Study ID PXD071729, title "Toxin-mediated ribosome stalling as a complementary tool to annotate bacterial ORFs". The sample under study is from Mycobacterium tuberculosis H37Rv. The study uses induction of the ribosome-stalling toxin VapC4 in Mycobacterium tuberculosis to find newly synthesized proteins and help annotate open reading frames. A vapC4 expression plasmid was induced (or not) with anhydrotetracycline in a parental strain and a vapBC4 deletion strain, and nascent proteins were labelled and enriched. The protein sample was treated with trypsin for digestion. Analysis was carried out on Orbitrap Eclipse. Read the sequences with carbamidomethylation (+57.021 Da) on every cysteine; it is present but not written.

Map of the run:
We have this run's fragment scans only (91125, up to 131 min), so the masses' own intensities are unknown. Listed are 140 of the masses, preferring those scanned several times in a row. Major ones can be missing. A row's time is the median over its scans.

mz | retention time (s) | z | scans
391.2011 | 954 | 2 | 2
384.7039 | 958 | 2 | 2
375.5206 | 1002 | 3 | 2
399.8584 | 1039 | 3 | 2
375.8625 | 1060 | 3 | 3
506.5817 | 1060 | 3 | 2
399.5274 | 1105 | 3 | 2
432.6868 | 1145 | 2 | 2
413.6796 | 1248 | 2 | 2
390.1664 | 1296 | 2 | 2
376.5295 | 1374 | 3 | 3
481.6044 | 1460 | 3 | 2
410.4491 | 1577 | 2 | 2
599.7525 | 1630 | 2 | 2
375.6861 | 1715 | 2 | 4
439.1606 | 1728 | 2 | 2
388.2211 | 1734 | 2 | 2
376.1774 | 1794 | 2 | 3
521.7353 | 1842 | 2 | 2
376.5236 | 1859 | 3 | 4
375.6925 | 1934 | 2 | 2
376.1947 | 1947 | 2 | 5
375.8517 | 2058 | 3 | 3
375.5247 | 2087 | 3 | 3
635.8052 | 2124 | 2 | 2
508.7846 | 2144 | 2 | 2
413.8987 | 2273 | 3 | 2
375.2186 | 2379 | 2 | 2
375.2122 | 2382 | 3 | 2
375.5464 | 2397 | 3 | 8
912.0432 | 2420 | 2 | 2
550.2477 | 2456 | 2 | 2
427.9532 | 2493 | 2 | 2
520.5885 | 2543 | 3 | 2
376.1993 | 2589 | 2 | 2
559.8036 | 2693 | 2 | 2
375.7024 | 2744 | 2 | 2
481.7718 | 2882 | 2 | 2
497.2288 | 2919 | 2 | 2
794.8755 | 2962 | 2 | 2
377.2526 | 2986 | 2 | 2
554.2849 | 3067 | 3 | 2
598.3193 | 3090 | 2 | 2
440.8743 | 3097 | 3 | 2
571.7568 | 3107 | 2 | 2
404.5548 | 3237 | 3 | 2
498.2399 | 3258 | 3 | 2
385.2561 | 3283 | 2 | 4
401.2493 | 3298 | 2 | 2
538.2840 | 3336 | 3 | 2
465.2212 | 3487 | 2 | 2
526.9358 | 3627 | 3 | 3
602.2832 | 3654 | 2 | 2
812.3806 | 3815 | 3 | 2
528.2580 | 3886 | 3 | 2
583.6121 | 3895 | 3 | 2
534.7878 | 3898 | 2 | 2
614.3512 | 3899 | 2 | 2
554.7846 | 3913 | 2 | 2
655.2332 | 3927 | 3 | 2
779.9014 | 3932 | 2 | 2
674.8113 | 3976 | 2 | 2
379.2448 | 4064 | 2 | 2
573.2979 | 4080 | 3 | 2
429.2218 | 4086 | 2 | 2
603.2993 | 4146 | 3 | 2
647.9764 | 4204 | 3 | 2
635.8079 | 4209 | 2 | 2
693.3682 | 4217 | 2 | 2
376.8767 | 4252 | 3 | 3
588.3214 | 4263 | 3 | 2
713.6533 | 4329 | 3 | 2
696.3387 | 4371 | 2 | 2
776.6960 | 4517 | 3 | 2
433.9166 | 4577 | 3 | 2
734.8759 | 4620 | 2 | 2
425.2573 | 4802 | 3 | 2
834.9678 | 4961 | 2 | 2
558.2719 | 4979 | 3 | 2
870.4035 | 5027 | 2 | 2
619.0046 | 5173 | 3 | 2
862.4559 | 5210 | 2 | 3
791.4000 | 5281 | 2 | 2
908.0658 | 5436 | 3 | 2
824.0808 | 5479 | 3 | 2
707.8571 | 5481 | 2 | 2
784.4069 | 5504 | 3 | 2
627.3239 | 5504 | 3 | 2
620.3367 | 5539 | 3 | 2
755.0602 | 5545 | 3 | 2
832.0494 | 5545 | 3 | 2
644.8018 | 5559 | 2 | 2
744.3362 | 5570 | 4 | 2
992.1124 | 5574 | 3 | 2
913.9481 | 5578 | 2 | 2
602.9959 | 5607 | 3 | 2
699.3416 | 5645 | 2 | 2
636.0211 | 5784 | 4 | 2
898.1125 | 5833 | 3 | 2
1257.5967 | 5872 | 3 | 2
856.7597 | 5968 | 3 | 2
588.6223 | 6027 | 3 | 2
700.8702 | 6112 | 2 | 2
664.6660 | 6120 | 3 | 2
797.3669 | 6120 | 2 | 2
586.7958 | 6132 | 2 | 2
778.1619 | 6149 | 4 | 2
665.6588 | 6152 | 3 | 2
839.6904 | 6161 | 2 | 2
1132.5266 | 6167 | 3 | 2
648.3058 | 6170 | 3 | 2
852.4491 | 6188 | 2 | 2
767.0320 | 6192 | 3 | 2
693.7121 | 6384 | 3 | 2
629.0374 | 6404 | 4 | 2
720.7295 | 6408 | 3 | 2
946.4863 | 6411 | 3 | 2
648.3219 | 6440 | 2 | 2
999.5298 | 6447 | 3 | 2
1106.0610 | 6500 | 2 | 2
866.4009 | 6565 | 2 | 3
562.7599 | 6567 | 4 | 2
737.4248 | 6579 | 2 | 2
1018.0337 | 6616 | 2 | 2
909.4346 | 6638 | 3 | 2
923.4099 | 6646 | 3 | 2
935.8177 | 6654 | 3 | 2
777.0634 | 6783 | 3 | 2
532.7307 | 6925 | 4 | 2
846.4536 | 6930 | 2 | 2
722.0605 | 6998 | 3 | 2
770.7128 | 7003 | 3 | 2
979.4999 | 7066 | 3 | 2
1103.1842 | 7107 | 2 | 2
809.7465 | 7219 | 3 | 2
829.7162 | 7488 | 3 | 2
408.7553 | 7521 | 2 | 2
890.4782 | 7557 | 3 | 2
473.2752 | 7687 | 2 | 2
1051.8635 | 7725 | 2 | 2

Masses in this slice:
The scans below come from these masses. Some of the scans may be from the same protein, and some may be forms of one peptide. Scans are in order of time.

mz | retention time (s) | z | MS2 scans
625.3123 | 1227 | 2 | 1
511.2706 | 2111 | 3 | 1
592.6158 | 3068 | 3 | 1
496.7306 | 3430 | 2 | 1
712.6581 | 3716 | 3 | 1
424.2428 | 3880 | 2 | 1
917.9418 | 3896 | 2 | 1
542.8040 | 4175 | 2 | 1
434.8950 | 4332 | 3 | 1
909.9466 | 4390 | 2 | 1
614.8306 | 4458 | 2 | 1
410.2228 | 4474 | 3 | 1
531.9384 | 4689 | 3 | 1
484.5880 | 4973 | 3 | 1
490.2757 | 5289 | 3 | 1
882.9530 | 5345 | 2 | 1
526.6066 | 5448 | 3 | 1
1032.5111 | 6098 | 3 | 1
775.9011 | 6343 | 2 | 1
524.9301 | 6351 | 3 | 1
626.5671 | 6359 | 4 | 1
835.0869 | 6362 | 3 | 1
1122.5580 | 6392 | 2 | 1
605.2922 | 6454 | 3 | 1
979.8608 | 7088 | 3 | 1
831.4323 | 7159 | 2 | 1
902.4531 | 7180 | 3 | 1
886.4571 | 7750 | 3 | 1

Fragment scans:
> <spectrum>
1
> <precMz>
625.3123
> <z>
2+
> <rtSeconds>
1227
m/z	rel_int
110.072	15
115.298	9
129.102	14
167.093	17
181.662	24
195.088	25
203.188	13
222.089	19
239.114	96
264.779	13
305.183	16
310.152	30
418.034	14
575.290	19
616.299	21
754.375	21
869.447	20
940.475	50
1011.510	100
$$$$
Proposed peptide: THAATYQTASAK (confidence 90%)
Fragment ions:
1011.51,y10
239.11,b2
940.48,y9
310.15,b3
305.18,y3
110.07,immonium H
129.10,y1-H2O

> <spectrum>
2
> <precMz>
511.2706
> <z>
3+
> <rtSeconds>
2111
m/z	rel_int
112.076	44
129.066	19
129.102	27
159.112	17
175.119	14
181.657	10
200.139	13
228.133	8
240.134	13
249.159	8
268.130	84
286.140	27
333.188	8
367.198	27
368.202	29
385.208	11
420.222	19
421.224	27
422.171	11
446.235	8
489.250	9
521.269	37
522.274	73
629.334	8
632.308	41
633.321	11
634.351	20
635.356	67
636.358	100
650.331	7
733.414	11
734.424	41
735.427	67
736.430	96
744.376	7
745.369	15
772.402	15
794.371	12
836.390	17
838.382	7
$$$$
Proposed peptide: M[+15.9949]KVNPSVKPICDK (confidence 90%)
Fragment ions:
268.13,y4²⁺
632.31,y5
129.10,y1-H2O
772.40,b7
422.17,y3
489.25,b4

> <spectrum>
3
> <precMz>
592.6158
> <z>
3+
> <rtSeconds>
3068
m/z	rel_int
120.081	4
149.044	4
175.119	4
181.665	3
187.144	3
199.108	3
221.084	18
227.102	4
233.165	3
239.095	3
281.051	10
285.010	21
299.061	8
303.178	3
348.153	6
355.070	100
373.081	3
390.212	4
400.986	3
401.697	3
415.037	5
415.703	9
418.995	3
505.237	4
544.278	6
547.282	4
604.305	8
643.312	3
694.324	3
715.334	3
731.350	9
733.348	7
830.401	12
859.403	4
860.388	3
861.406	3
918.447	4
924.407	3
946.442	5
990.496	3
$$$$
Proposed peptide: RLW[+31.9898]ENAGSPEVDTNR (confidence 80%)
Fragment ions:
830.40,y7
415.70,y7²⁺
731.35,b5
604.31,y5
733.35,y6
946.44,b8
859.40,b7
918.45,a8
390.21,y3
505.24,y4
175.12,y1
401.70,b6²⁺
715.33,y6-H2O

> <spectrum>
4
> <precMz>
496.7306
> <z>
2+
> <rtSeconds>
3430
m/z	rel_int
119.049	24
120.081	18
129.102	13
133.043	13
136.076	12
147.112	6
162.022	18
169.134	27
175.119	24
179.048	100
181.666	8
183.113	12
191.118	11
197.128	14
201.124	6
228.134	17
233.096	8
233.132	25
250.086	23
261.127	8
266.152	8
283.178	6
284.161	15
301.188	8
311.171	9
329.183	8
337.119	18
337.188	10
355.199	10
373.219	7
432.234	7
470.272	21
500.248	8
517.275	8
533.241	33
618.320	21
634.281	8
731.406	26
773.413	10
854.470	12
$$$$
Proposed peptide: AGVMTPVSAC (confidence 99%)
Fragment ions:
179.05,y1
533.24,y5
250.09,y2
337.12,y3
228.13,b3
284.16,int(PVS)
133.04,immonium C(cam)
355.20,int(PVSA)
634.28,y6
266.15,int(PVS-H2O)

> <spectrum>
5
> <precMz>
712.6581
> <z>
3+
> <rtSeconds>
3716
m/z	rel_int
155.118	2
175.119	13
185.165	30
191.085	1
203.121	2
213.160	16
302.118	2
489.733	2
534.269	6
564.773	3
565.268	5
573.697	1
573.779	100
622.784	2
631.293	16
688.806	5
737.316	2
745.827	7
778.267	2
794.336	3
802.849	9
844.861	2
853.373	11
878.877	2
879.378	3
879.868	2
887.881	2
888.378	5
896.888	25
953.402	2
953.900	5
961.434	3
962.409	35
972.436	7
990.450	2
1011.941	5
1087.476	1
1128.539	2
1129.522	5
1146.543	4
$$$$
Proposed peptide: IVMSTNNDDPAGACRPFDR (confidence 99%)
Fragment ions:
573.78,y10²⁺
962.41,y17²⁺
185.17,a2
896.89,y16²⁺
631.29,y11²⁺
213.16,b2
175.12,y1
853.37,y15²⁺
802.85,y14²⁺
745.83,y13²⁺
534.27,y4
953.90,y17-NH3²⁺
688.81,y12²⁺
565.27,y10-NH3²⁺
1011.94,y18²⁺
1129.52,y10-NH3
888.38,y16-NH3²⁺
1146.54,y10
564.77,y10-H2O²⁺
961.43,y8-NH3
794.34,y14-NH3²⁺
953.40,y17-H2O²⁺
1128.54,y10-H2O
887.88,y16-H2O²⁺
844.86,y15-NH3²⁺
737.32,y13-NH3²⁺
489.73,y8²⁺
622.78,y11-NH3²⁺
1087.48,b10

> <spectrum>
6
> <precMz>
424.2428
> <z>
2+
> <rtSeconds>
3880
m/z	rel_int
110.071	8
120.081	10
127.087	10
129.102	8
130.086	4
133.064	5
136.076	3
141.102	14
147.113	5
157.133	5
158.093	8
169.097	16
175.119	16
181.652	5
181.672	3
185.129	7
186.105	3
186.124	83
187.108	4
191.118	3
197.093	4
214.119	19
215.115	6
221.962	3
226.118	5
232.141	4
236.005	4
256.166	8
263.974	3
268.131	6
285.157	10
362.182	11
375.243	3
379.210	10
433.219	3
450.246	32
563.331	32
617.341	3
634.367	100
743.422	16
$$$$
Proposed peptide: NVALAFGR (confidence 50%) or NVAIAFGR (confidence 50%)
The sequence fits with Ile and with Leu.
Fragment ions, taking the likeliest candidate:
634.37,y6
186.12,a2
450.25,y4
563.33,y5
214.12,b2
175.12,y1
362.18,y3-NH3
120.08,immonium F
379.21,y3
285.16,b3
158.09,y1-NH3
256.17,int(ALA)
185.13,int(AL)
268.13,b3-NH3
215.12,y2-NH3
157.13,int(AL-CO)
232.14,y2
197.09,b2-NH3
433.22,y4-NH3
617.34,y6-NH3

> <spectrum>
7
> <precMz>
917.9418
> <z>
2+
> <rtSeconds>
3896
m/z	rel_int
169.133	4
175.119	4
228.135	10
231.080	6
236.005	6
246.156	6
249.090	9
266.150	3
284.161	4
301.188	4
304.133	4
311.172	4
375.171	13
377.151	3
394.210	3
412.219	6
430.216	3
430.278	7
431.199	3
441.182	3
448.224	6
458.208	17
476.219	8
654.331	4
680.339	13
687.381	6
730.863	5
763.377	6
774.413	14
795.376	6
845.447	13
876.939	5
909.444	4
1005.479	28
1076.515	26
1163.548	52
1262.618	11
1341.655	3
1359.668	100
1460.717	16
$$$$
Proposed peptide: AGVM[+15.9949]TPVSACASGAEAIAR (confidence 99%)
Fragment ions:
1359.67,y14
1163.55,y12
1005.48,y10
1076.52,y11
458.21,b5-H2O
1460.72,y15
774.41,y8
845.45,y9
680.34,y14²⁺
375.17,b4
1262.62,y13
228.14,b3
249.09,int(M[+15.9949]T)
476.22,b5
430.28,y4
231.08,int(M[+15.9949]T-H2O)
687.38,y7
246.16,y2
448.22,a5
795.38,y16-H2O²⁺
412.22,b5-CH4SO
730.86,y15²⁺
304.13,int(GVM[+15.9949])
311.17,b4-CH4SO
175.12,y1
284.16,int(PVS)
654.33,b7-H2O
1341.66,y14-H2O
266.15,int(PVS-H2O)

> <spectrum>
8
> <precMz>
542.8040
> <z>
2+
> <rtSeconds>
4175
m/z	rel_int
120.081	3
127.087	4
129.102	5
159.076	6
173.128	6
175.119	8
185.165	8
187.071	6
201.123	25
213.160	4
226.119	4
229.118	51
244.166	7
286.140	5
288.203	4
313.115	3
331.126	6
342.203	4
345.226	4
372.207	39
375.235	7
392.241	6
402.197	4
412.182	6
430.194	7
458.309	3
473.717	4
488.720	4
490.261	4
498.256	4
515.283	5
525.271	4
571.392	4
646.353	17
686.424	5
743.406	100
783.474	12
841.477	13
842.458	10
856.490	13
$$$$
Proposed peptide: VEIPGVDTVR (confidence 99%)
Fragment ions:
743.41,y7
229.12,b2
372.21,y7²⁺
201.12,a2
646.35,y6
856.49,y8
175.12,y1
375.24,y3
490.26,y4
342.20,b3

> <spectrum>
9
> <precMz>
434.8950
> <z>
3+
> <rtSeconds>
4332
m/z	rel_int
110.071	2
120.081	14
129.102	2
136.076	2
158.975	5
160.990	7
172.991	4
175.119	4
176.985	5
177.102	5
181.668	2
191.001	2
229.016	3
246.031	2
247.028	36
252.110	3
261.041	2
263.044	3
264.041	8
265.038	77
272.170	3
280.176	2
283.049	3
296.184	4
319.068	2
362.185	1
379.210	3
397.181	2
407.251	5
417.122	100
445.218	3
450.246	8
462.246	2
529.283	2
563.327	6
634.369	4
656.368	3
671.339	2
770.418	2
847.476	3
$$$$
Proposed peptide: GFGGHNVALAFGR (confidence 45%) or GFGGHNVAIAFGR (confidence 45%)
The sequence fits with Ile and with Leu.
Fragment ions, taking the likeliest candidate:
120.08,immonium F
450.25,y4
563.33,y5
177.10,a2
175.12,y1
634.37,y6
379.21,y3
847.48,y8
110.07,immonium H
362.19,y3-NH3

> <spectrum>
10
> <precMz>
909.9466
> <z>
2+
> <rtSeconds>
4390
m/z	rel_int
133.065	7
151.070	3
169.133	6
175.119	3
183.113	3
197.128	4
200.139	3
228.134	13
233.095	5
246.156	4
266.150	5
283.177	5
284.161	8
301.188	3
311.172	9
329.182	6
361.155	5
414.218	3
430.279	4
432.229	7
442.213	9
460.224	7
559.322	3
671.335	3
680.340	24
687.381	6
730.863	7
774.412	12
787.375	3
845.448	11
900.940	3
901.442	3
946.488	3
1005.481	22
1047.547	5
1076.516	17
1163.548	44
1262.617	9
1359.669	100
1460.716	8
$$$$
Compared with scan 7, this peptide measures about 15.99 Da lighter. Recurring here: scan 7's y10, y11, y12, y13, y14, y14²⁺, y15 and y15²⁺. Moved by the same mass: scan 7's b5 to 460.22.
Proposed peptide: AGVMTPVSACASGAEAIAR (confidence 99%)
Fragment ions:
1359.67,y14
1163.55,y12
680.34,y14²⁺
1005.48,y10
1076.52,y11
228.13,b3
774.41,y8
845.45,y9
442.21,b5-H2O
1262.62,y13
1460.72,y15
284.16,int(PVS)
730.86,y15²⁺
460.22,b5
432.23,a5
687.38,y7
169.13,int(PV-CO)
233.10,int(MT)
266.15,int(PVS-H2O)
430.28,y4
246.16,y2
197.13,int(PV)
901.44,precursor-H2O²⁺ 13C
559.32,y5
787.38,y16-H2O²⁺
671.34,y14-H2O²⁺
175.12,y1
200.14,a3
900.94,precursor-H2O²⁺

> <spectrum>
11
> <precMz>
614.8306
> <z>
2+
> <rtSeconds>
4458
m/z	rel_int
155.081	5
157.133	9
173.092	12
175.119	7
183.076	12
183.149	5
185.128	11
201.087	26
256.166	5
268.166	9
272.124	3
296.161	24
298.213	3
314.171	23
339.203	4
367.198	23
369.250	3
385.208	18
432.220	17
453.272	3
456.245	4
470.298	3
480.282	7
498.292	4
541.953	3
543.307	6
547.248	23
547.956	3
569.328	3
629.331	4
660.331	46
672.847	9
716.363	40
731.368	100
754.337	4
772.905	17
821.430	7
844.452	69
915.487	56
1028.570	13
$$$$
Proposed peptide: EALALALDQER (confidence 99%)
Fragment ions:
731.37,y6
844.45,y7
915.49,y8
660.33,y5
201.09,b2
296.16,b3-H2O
547.25,y4
314.17,b3
367.20,b4-H2O
385.21,b4
432.22,y3
1028.57,y9
173.09,a2
183.08,b2-H2O
185.13,int(AL)
157.13,int(AL-CO)
175.12,y1
480.28,b5-H2O
256.17,int(ALA)
498.29,b5
470.30,a5
369.25,int(ALAL)
569.33,b6
298.21,int(LAL)

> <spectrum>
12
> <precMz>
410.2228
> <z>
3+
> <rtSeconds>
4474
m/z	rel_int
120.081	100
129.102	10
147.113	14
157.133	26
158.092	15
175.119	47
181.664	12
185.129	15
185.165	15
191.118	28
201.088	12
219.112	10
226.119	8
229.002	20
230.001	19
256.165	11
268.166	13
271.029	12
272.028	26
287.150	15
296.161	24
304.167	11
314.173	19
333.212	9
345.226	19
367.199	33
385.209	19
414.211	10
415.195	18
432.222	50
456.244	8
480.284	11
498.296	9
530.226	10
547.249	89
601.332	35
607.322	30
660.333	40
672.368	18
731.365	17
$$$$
The same neutral mass as scan 11, in a different charge state and at about the same time. Recurring here: that scan's b3, b4, b5, y1, y3, y4, y5 and y6.
Proposed peptide: EALALALDQER (confidence 99%)
Fragment ions:
547.25,y4
432.22,y3
175.12,y1
660.33,y5
367.20,b4-H2O
157.13,int(AL-CO)
296.16,b3-H2O
314.17,b3
385.21,b4
415.20,y3-NH3
731.37,y6
185.13,int(AL)
158.09,y1-NH3
201.09,b2
256.17,int(ALA)
480.28,b5-H2O
304.17,y2
530.23,y4-NH3
414.21,y3-H2O
498.30,b5

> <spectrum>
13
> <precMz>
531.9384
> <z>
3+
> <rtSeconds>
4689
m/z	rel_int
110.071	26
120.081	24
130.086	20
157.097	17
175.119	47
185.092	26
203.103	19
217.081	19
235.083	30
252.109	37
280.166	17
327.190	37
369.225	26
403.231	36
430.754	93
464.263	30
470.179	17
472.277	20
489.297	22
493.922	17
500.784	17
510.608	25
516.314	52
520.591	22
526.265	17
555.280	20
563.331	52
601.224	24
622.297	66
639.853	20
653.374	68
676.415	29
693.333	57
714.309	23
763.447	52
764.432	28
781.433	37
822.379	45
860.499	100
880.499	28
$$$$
Proposed peptide: NHAM[+15.9949]MLVQHLLDR (confidence 90%) or NHAMM[+15.9949]LVQHLLDR (confidence 10%)
Positional isomers that this scan does not fully resolve.
Fragment ions, taking the likeliest candidate:
653.37,y5
516.31,y4
175.12,y1
327.19,y5²⁺
781.43,y6
252.11,b2
403.23,y3
235.08,b2-NH3
880.50,y7
110.07,immonium H
510.61,precursor-CH4SO³⁺
601.22,b5
714.31,b6
470.18,b4
526.27,precursor-NH3³⁺
493.92,y12³⁺
Probable co-eluting peptide: TTPSIVAFAR, charge 2, m/z 531.80; its peaks: b2 203.10, y4 464.26, y5 563.33, y6 676.42, y7 763.45, y8 860.50

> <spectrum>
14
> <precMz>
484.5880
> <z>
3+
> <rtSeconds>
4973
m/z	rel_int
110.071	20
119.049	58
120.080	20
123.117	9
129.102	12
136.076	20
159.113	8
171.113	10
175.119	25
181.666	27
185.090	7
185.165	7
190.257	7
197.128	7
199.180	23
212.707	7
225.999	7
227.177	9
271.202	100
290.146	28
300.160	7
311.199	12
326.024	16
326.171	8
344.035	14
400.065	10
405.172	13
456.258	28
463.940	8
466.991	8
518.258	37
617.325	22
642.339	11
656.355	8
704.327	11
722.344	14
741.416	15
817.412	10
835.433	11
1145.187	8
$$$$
Proposed peptide: THTPLDGLVLDDR (confidence 99%)
Fragment ions:
518.26,y4
290.15,y2
175.12,y1
617.33,y5
110.07,immonium H
722.34,b7
405.17,y3
835.43,b8
704.33,b7-H2O
817.41,b8-H2O
326.17,int(PLD)
300.16,y5-H2O²⁺

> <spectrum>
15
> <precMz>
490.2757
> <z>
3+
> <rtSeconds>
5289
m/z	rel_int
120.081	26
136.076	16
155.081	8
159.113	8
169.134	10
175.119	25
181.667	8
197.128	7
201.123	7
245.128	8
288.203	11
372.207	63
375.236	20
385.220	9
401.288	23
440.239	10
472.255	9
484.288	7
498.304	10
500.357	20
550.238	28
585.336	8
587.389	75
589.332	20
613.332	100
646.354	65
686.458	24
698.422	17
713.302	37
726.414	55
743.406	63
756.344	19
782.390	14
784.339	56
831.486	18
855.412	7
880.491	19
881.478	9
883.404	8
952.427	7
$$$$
Against scan 8, this peptide measures about 384.21 Da heavier. Recurring here: scan 8's y1, y3, y6, y7 and y7²⁺. Moved by the same mass: scan 8's b2 to 613.33 (b5 here), b3 to 726.41 (b6 here).
Proposed peptide: DLRVEIPGVDTVR (confidence 99%)
Fragment ions:
613.33,b5
646.35,y6
372.21,y7²⁺
743.41,y7
726.41,b6
175.12,y1
589.33,y5
375.24,y3
880.49,b8
698.42,a6
498.30,int(LRVE)
385.22,b3
472.26,y4-H2O
585.34,a5
155.08,int(PG)
201.12,a2
484.29,b4

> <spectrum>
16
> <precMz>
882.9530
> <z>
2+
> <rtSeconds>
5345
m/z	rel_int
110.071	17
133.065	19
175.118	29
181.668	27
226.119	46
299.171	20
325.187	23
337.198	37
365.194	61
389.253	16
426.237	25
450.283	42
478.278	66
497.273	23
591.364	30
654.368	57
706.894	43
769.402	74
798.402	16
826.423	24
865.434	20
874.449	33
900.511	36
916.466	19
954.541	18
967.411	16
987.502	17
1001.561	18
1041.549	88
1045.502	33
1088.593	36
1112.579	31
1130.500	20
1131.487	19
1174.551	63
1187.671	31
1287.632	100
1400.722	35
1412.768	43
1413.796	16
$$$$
Proposed peptide: IGGHLLEEFDHQLTR (confidence 99%)
Fragment ions:
1287.63,y10
769.40,y6
478.28,b5
1174.55,y9
365.19,b4
654.37,y5
450.28,a5
337.20,a4
1400.72,y11
1045.50,y8
874.45,precursor-NH3²⁺
591.36,b6
175.12,y1
826.42,y14²⁺
916.47,y7
110.07,immonium H
389.25,y3

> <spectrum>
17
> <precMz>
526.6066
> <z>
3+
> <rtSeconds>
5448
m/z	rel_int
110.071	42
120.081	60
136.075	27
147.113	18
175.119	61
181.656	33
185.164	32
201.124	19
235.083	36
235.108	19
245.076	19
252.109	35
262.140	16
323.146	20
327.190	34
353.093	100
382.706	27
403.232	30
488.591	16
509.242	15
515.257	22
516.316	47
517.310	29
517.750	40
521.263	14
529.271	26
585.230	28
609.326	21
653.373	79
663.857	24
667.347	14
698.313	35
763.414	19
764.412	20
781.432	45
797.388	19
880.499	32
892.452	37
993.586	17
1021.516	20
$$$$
Compared with scan 13, the neutral mass is about 16.00 Da lighter. Recurring here: scan 13's b2, y1, y3, y4, y5, y5²⁺, y6 and y7. Shifted by that mass, divided by the ion's charge: that scan's b5 to 585.23, b6 to 698.31, y12³⁺ to 488.59.
Proposed peptide: NHAMMLVQHLLDR (confidence 99%)
Fragment ions:
653.37,y5
175.12,y1
516.32,y4
781.43,y6
110.07,immonium H
235.08,b2-NH3
252.11,b2
698.31,b6
327.19,y5²⁺
880.50,y7
403.23,y3
585.23,b5
382.71,y6-NH3²⁺
663.86,y11²⁺
764.41,y6-NH3
323.15,b3
763.41,y6-H2O
797.39,b7
993.59,y8
488.59,y12³⁺

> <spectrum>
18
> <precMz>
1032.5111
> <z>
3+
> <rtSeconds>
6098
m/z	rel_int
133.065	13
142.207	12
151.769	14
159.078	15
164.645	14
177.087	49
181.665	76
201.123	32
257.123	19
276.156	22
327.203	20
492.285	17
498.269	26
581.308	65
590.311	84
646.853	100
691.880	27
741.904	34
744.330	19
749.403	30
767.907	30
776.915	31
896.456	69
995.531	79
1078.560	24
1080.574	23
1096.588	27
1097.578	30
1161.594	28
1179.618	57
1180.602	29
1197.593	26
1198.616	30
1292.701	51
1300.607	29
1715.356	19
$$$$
Proposed peptide: AAVIHEQFVTTLATSASSYADTEAANAVVTG (confidence 90%)
Fragment ions:
646.85,b12-H2O²⁺
590.31,b11-H2O²⁺
995.53,b9
896.46,b8
1179.62,b11-H2O
1292.70,b12-H2O
177.09,y2
741.90,b14²⁺
201.12,int(VT)
776.92,b15-NH3²⁺
749.40,b7
1180.60,b11-NH3
1096.59,b10
498.27,b9²⁺
1197.59,b23²⁺
1078.56,b10-H2O
276.16,y3
257.12,int(AAN)
492.29,b5
159.08,y2-H2O

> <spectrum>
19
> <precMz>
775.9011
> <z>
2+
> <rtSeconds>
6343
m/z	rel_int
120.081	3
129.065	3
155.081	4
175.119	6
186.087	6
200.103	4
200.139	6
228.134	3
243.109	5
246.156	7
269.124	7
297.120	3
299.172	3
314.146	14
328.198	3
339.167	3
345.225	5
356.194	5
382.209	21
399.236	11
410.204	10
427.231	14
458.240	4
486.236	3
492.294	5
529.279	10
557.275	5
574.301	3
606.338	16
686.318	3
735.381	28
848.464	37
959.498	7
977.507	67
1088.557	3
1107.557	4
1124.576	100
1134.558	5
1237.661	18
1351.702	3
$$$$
Proposed peptide: AGANLFELENFVAR (confidence 99%)
Fragment ions:
1124.58,y9
977.51,y8
848.46,y7
735.38,y6
1237.66,y10
606.34,y5
314.15,b4
427.23,b5
399.24,a5
410.20,b5-NH3
959.50,y8-H2O
246.16,y2
200.14,int(NL-CO)
175.12,y1
186.09,int(AN)
243.11,int(GAN)
345.23,y3
356.19,int(GANL)
557.28,b6-NH3
492.29,y4
200.10,b3
1107.56,y9-NH3
686.32,b7-NH3
1351.70,y11
129.07,b2
228.13,int(NL)
328.20,y3-NH3
297.12,b4-NH3
120.08,immonium F
574.30,b6
299.17,int(ANL)

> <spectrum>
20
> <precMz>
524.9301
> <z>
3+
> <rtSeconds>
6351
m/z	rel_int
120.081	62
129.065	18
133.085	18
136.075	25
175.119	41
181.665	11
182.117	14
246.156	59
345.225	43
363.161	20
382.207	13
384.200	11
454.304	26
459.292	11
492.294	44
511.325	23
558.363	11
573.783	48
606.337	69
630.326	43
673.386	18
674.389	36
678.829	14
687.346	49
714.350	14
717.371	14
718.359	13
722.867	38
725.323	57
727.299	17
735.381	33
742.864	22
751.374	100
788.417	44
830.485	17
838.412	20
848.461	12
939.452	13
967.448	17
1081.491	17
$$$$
Compared with scan 19, the neutral mass is about 21.98 Da heavier. The peaks in common include that scan's b2, y1, y2, y3, y4, y5, y6 and y7.
Proposed peptide: AGANLFELENFVAR and a sodium ion in place of a proton (+21.982 Da), position not fixed by the fragments (confidence 90%)
Fragment ions:
751.37,y13²⁺
606.34,y5
120.08,immonium F
246.16,y2
725.32,b7
687.35,y11²⁺
573.78,y9²⁺
492.29,y4
345.23,y3
630.33,y10²⁺
175.12,y1
722.87,y12²⁺
735.38,y6
742.86,y13-NH3²⁺
838.41,b8
129.07,b2
1081.49,b10
967.45,b9
678.83,y11-NH3²⁺
717.37,y6-H2O
714.35,y12-NH3²⁺
718.36,y6-NH3
939.45,a9
848.46,y7

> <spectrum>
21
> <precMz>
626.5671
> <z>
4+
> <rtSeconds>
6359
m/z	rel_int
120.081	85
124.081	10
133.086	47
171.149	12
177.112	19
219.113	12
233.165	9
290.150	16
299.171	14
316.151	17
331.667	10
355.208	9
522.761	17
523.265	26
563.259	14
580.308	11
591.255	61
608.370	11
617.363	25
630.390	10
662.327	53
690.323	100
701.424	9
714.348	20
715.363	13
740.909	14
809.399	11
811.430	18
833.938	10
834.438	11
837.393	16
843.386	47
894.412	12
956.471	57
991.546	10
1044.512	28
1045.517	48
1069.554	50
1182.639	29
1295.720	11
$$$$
Proposed peptide: DRDGFVFGEGGALLLIETEEHAK (confidence 99%)
Fragment ions:
690.32,b6
120.08,immonium F
591.26,b5
956.47,y8
662.33,a6
1069.55,y9
843.39,y7
1182.64,y10
714.35,y6
837.39,b7
740.91,y14²⁺
563.26,a5
299.17,int(GGAL)
894.41,b8
809.40,a7
834.44,y16²⁺ 13C
1295.72,y11
833.94,y16²⁺
355.21,y3

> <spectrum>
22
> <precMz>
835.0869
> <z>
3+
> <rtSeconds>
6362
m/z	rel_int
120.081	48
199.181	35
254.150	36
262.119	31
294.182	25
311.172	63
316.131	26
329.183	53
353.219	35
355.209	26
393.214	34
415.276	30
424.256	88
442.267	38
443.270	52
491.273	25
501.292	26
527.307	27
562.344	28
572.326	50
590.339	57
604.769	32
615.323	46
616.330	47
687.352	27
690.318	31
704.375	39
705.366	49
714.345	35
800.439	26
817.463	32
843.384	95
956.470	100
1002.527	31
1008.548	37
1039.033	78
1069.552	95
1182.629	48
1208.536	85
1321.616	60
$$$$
The same neutral mass as scan 21, at another charge and at about the same time. The peaks in common include scan 21's b6, y3, y6, y7, y8, y9 and y10.
Proposed peptide: DRDGFVFGEGGALLLIETEEHAK (confidence 90%)
Fragment ions:
956.47,y8
1069.55,y9
843.38,y7
1208.54,b12
1321.62,b13
1182.63,y10
120.08,immonium F
714.35,y6
604.77,b12²⁺
690.32,b6
355.21,y3

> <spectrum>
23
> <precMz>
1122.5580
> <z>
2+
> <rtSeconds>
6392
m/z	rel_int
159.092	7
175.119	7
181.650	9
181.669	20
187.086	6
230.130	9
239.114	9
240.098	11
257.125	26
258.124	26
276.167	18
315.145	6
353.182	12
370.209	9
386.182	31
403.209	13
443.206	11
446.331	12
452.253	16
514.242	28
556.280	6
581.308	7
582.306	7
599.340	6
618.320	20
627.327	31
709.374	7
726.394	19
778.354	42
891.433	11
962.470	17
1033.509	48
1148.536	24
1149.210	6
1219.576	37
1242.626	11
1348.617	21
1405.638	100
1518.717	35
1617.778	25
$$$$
Proposed peptide: AWQQIVLGEADAAICGGVETR (confidence 99%)
Fragment ions:
1405.64,y14
1033.51,y10
778.35,y7
1219.58,y12
1518.72,y15
627.33,b5
386.18,b3
514.24,b4
258.12,b2
257.13,int(QQ)
1617.78,y16
1148.54,y11
1348.62,y13
618.32,y6
726.39,b6
276.17,y2
962.47,y9
443.21,int(WQQ)
891.43,y8
230.13,a2
370.21,int(QQI)
159.09,immonium W
175.12,y1
709.37,b6-NH3
315.15,int(WQ)

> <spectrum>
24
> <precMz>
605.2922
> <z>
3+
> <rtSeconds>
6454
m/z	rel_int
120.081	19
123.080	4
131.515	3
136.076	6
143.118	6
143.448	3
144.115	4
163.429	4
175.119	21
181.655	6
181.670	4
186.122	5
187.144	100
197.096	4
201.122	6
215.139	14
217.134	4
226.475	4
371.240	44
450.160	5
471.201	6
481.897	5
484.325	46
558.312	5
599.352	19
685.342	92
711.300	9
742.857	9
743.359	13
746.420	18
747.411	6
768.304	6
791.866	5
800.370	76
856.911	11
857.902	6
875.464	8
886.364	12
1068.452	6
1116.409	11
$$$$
Proposed peptide: TLDDPFVEEFDLPVR, carrying a sodium ion in place of a proton (+21.982 Da) at an undetermined site (confidence 90%)
Fragment ions:
187.14,a2
685.34,y11²⁺
800.37,y13²⁺
484.33,y4
371.24,y3
175.12,y1
120.08,immonium F
599.35,y5
746.42,y6
215.14,b2
743.36,y12²⁺ 13C
856.91,y14²⁺
742.86,y12²⁺
875.46,y7
1068.45,b9
186.12,y3²⁺

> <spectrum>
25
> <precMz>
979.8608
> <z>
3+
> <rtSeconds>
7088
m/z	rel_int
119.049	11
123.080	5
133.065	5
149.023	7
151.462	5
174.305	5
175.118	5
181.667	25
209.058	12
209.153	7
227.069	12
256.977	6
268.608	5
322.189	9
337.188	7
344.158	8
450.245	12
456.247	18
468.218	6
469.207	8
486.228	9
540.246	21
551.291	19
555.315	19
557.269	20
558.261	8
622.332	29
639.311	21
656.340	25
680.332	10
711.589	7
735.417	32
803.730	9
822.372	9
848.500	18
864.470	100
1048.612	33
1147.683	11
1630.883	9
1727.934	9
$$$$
Proposed peptide: ASNAAAAVPTTGVVPPAADEVSLLLATQFR (confidence 99%)
Fragment ions:
864.47,y16²⁺
1048.61,y9
735.42,y6
622.33,y5
656.34,b8
540.25,b7-NH3
639.31,b8-NH3
557.27,b7
555.32,int(PTTGVV)
551.29,y4
456.25,int(PTTGV)
848.50,y7
450.25,y3
1147.68,y10
1630.88,y15
1727.93,y16
322.19,y2
486.23,b6
469.21,b6-NH3
344.16,b4
337.19,int(PPAA)
468.22,b6-H2O
175.12,y1

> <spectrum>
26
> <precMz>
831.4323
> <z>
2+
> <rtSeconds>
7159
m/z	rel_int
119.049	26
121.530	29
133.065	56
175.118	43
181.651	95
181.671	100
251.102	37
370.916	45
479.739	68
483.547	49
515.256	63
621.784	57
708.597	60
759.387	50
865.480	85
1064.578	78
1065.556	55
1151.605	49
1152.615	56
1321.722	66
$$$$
Proposed peptide: none found

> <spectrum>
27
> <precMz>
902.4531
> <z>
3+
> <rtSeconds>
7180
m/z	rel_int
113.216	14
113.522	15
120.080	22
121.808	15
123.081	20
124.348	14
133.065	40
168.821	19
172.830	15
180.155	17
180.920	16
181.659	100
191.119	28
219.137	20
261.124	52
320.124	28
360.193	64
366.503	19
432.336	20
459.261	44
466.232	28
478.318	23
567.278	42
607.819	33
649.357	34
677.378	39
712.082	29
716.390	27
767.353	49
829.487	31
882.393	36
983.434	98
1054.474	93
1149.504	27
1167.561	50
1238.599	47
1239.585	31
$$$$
Proposed peptide: AFPYVVVTGIAM[+15.9949]TTALATDAETTW[+31.9898]K (confidence 40%)
Fragment ions:
983.43,y8
1054.47,y9
360.19,int(PYV)
261.12,int(PY)
1167.56,y10
767.35,y6
1238.60,y11
459.26,int(PYVV)
567.28,y4
677.38,b6
882.39,y7
191.12,a2
320.12,int(TW[+31.9898])
466.23,y3
120.08,immonium F

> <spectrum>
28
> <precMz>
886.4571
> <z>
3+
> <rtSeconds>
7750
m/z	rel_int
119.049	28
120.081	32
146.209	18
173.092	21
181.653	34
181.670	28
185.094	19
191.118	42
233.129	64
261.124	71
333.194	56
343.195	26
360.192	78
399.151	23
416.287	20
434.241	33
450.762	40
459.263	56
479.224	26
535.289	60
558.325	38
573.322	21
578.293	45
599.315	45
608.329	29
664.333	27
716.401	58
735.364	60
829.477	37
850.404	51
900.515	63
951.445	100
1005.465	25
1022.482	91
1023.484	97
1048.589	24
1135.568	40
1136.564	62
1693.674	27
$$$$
Proposed peptide: AFPYVVVTGIAMTTALATDAETTWK (confidence 90%)
Fragment ions:
951.45,y8
1023.48,y9 13C
1022.48,y9
360.19,int(PYV)
261.12,int(PY)
233.13,int(PY-CO)
535.29,y4
735.36,y6
333.19,y2
459.26,int(PYVV)
850.40,y7
191.12,a2
1135.57,y10
434.24,y3
120.08,immonium F
664.33,y5
1005.47,y9-NH3
173.09,int(TA)

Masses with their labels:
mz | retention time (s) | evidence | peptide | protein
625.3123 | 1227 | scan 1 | THAATYQTASAK | PE31
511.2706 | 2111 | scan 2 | M[+15.9949]KVNPSVKPICDK | rpmJ
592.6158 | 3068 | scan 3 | RLW[+31.9898]ENAGSPEVDTNR (uncertain) | kasB, if the peptide is right
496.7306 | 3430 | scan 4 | AGVMTPVSAC | kasB (or a close relative)
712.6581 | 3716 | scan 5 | IVMSTNNDDPAGACRPFDR | kasB
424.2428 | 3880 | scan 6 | NVALAFGR (I or L uncertain) | kasB (or a close relative)
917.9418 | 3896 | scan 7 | AGVM[+15.9949]TPVSACASGAEAIAR | kasB
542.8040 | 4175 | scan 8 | VEIPGVDTVR | bfrB
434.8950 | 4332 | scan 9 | GFGGHNVALAFGR (I or L uncertain) | kasB (or a close relative)
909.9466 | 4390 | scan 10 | AGVMTPVSACASGAEAIAR | kasB
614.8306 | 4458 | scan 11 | EALALALDQER | bfrB
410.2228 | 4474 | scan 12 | EALALALDQER | bfrB
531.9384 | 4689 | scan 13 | NHAM[+15.9949]MLVQHLLDR (site uncertain) | bfrB
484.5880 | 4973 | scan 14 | THTPLDGLVLDDR | Rv1373 (or a close relative)
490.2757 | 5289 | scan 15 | DLRVEIPGVDTVR | bfrB
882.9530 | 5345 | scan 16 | IGGHLLEEFDHQLTR | kasB
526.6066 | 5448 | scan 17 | NHAMMLVQHLLDR | bfrB
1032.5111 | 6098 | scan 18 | AAVIHEQFVTTLATSASSYADTEAANAVVTG | PE31
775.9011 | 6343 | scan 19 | AGANLFELENFVAR | bfrB
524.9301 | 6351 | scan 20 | AGANLFELENFVAR + a sodium ion in place of a proton (+21.982 Da) (site open) | bfrB
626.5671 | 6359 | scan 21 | DRDGFVFGEGGALLLIETEEHAK | kasB
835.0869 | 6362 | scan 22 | DRDGFVFGEGGALLLIETEEHAK | kasB
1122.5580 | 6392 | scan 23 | AWQQIVLGEADAAICGGVETR | kasB
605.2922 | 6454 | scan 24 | TLDDPFVEEFDLPVR with a sodium ion in place of a proton (+21.982 Da); the site is not settled | kasB
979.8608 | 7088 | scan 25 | ASNAAAAVPTTGVVPPAADEVSLLLATQFR | PE31
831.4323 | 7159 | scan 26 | unassigned | -
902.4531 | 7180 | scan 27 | AFPYVVVTGIAM[+15.9949]TTALATDAETTW[+31.9898]K (only a guess) | kasB, if the peptide is right
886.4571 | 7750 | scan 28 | AFPYVVVTGIAMTTALATDAETTWK | kasB

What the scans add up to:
- Scans 1, 18 and 25: 3 peptides of PE family protein PE31 (PE31, I6YG87). These scans cover residues 26-98 of its 98 residues.
- Scans 4, 5, 6, 7, 9, 10, 16, 21, 22, 23, 24 and 28: 10 peptides of 3-oxoacyl-[acyl-carrier-protein] synthase 2 (kasB, P9WQD7). These scans cover residues 9-33, 44-73, 161-200, 214-255 and 404-416 of its 417 residues. 3 of the peptides could also come from a close relative. Scans 3 and 27 may belong here too.
- Scans 8, 11, 12, 13, 15, 17, 19 and 20: 5 peptides of Bacterioferritin BfrB (bfrB, P9WNE5). These scans cover residues 57-82, 90-100 and 149-162 of its 181 residues.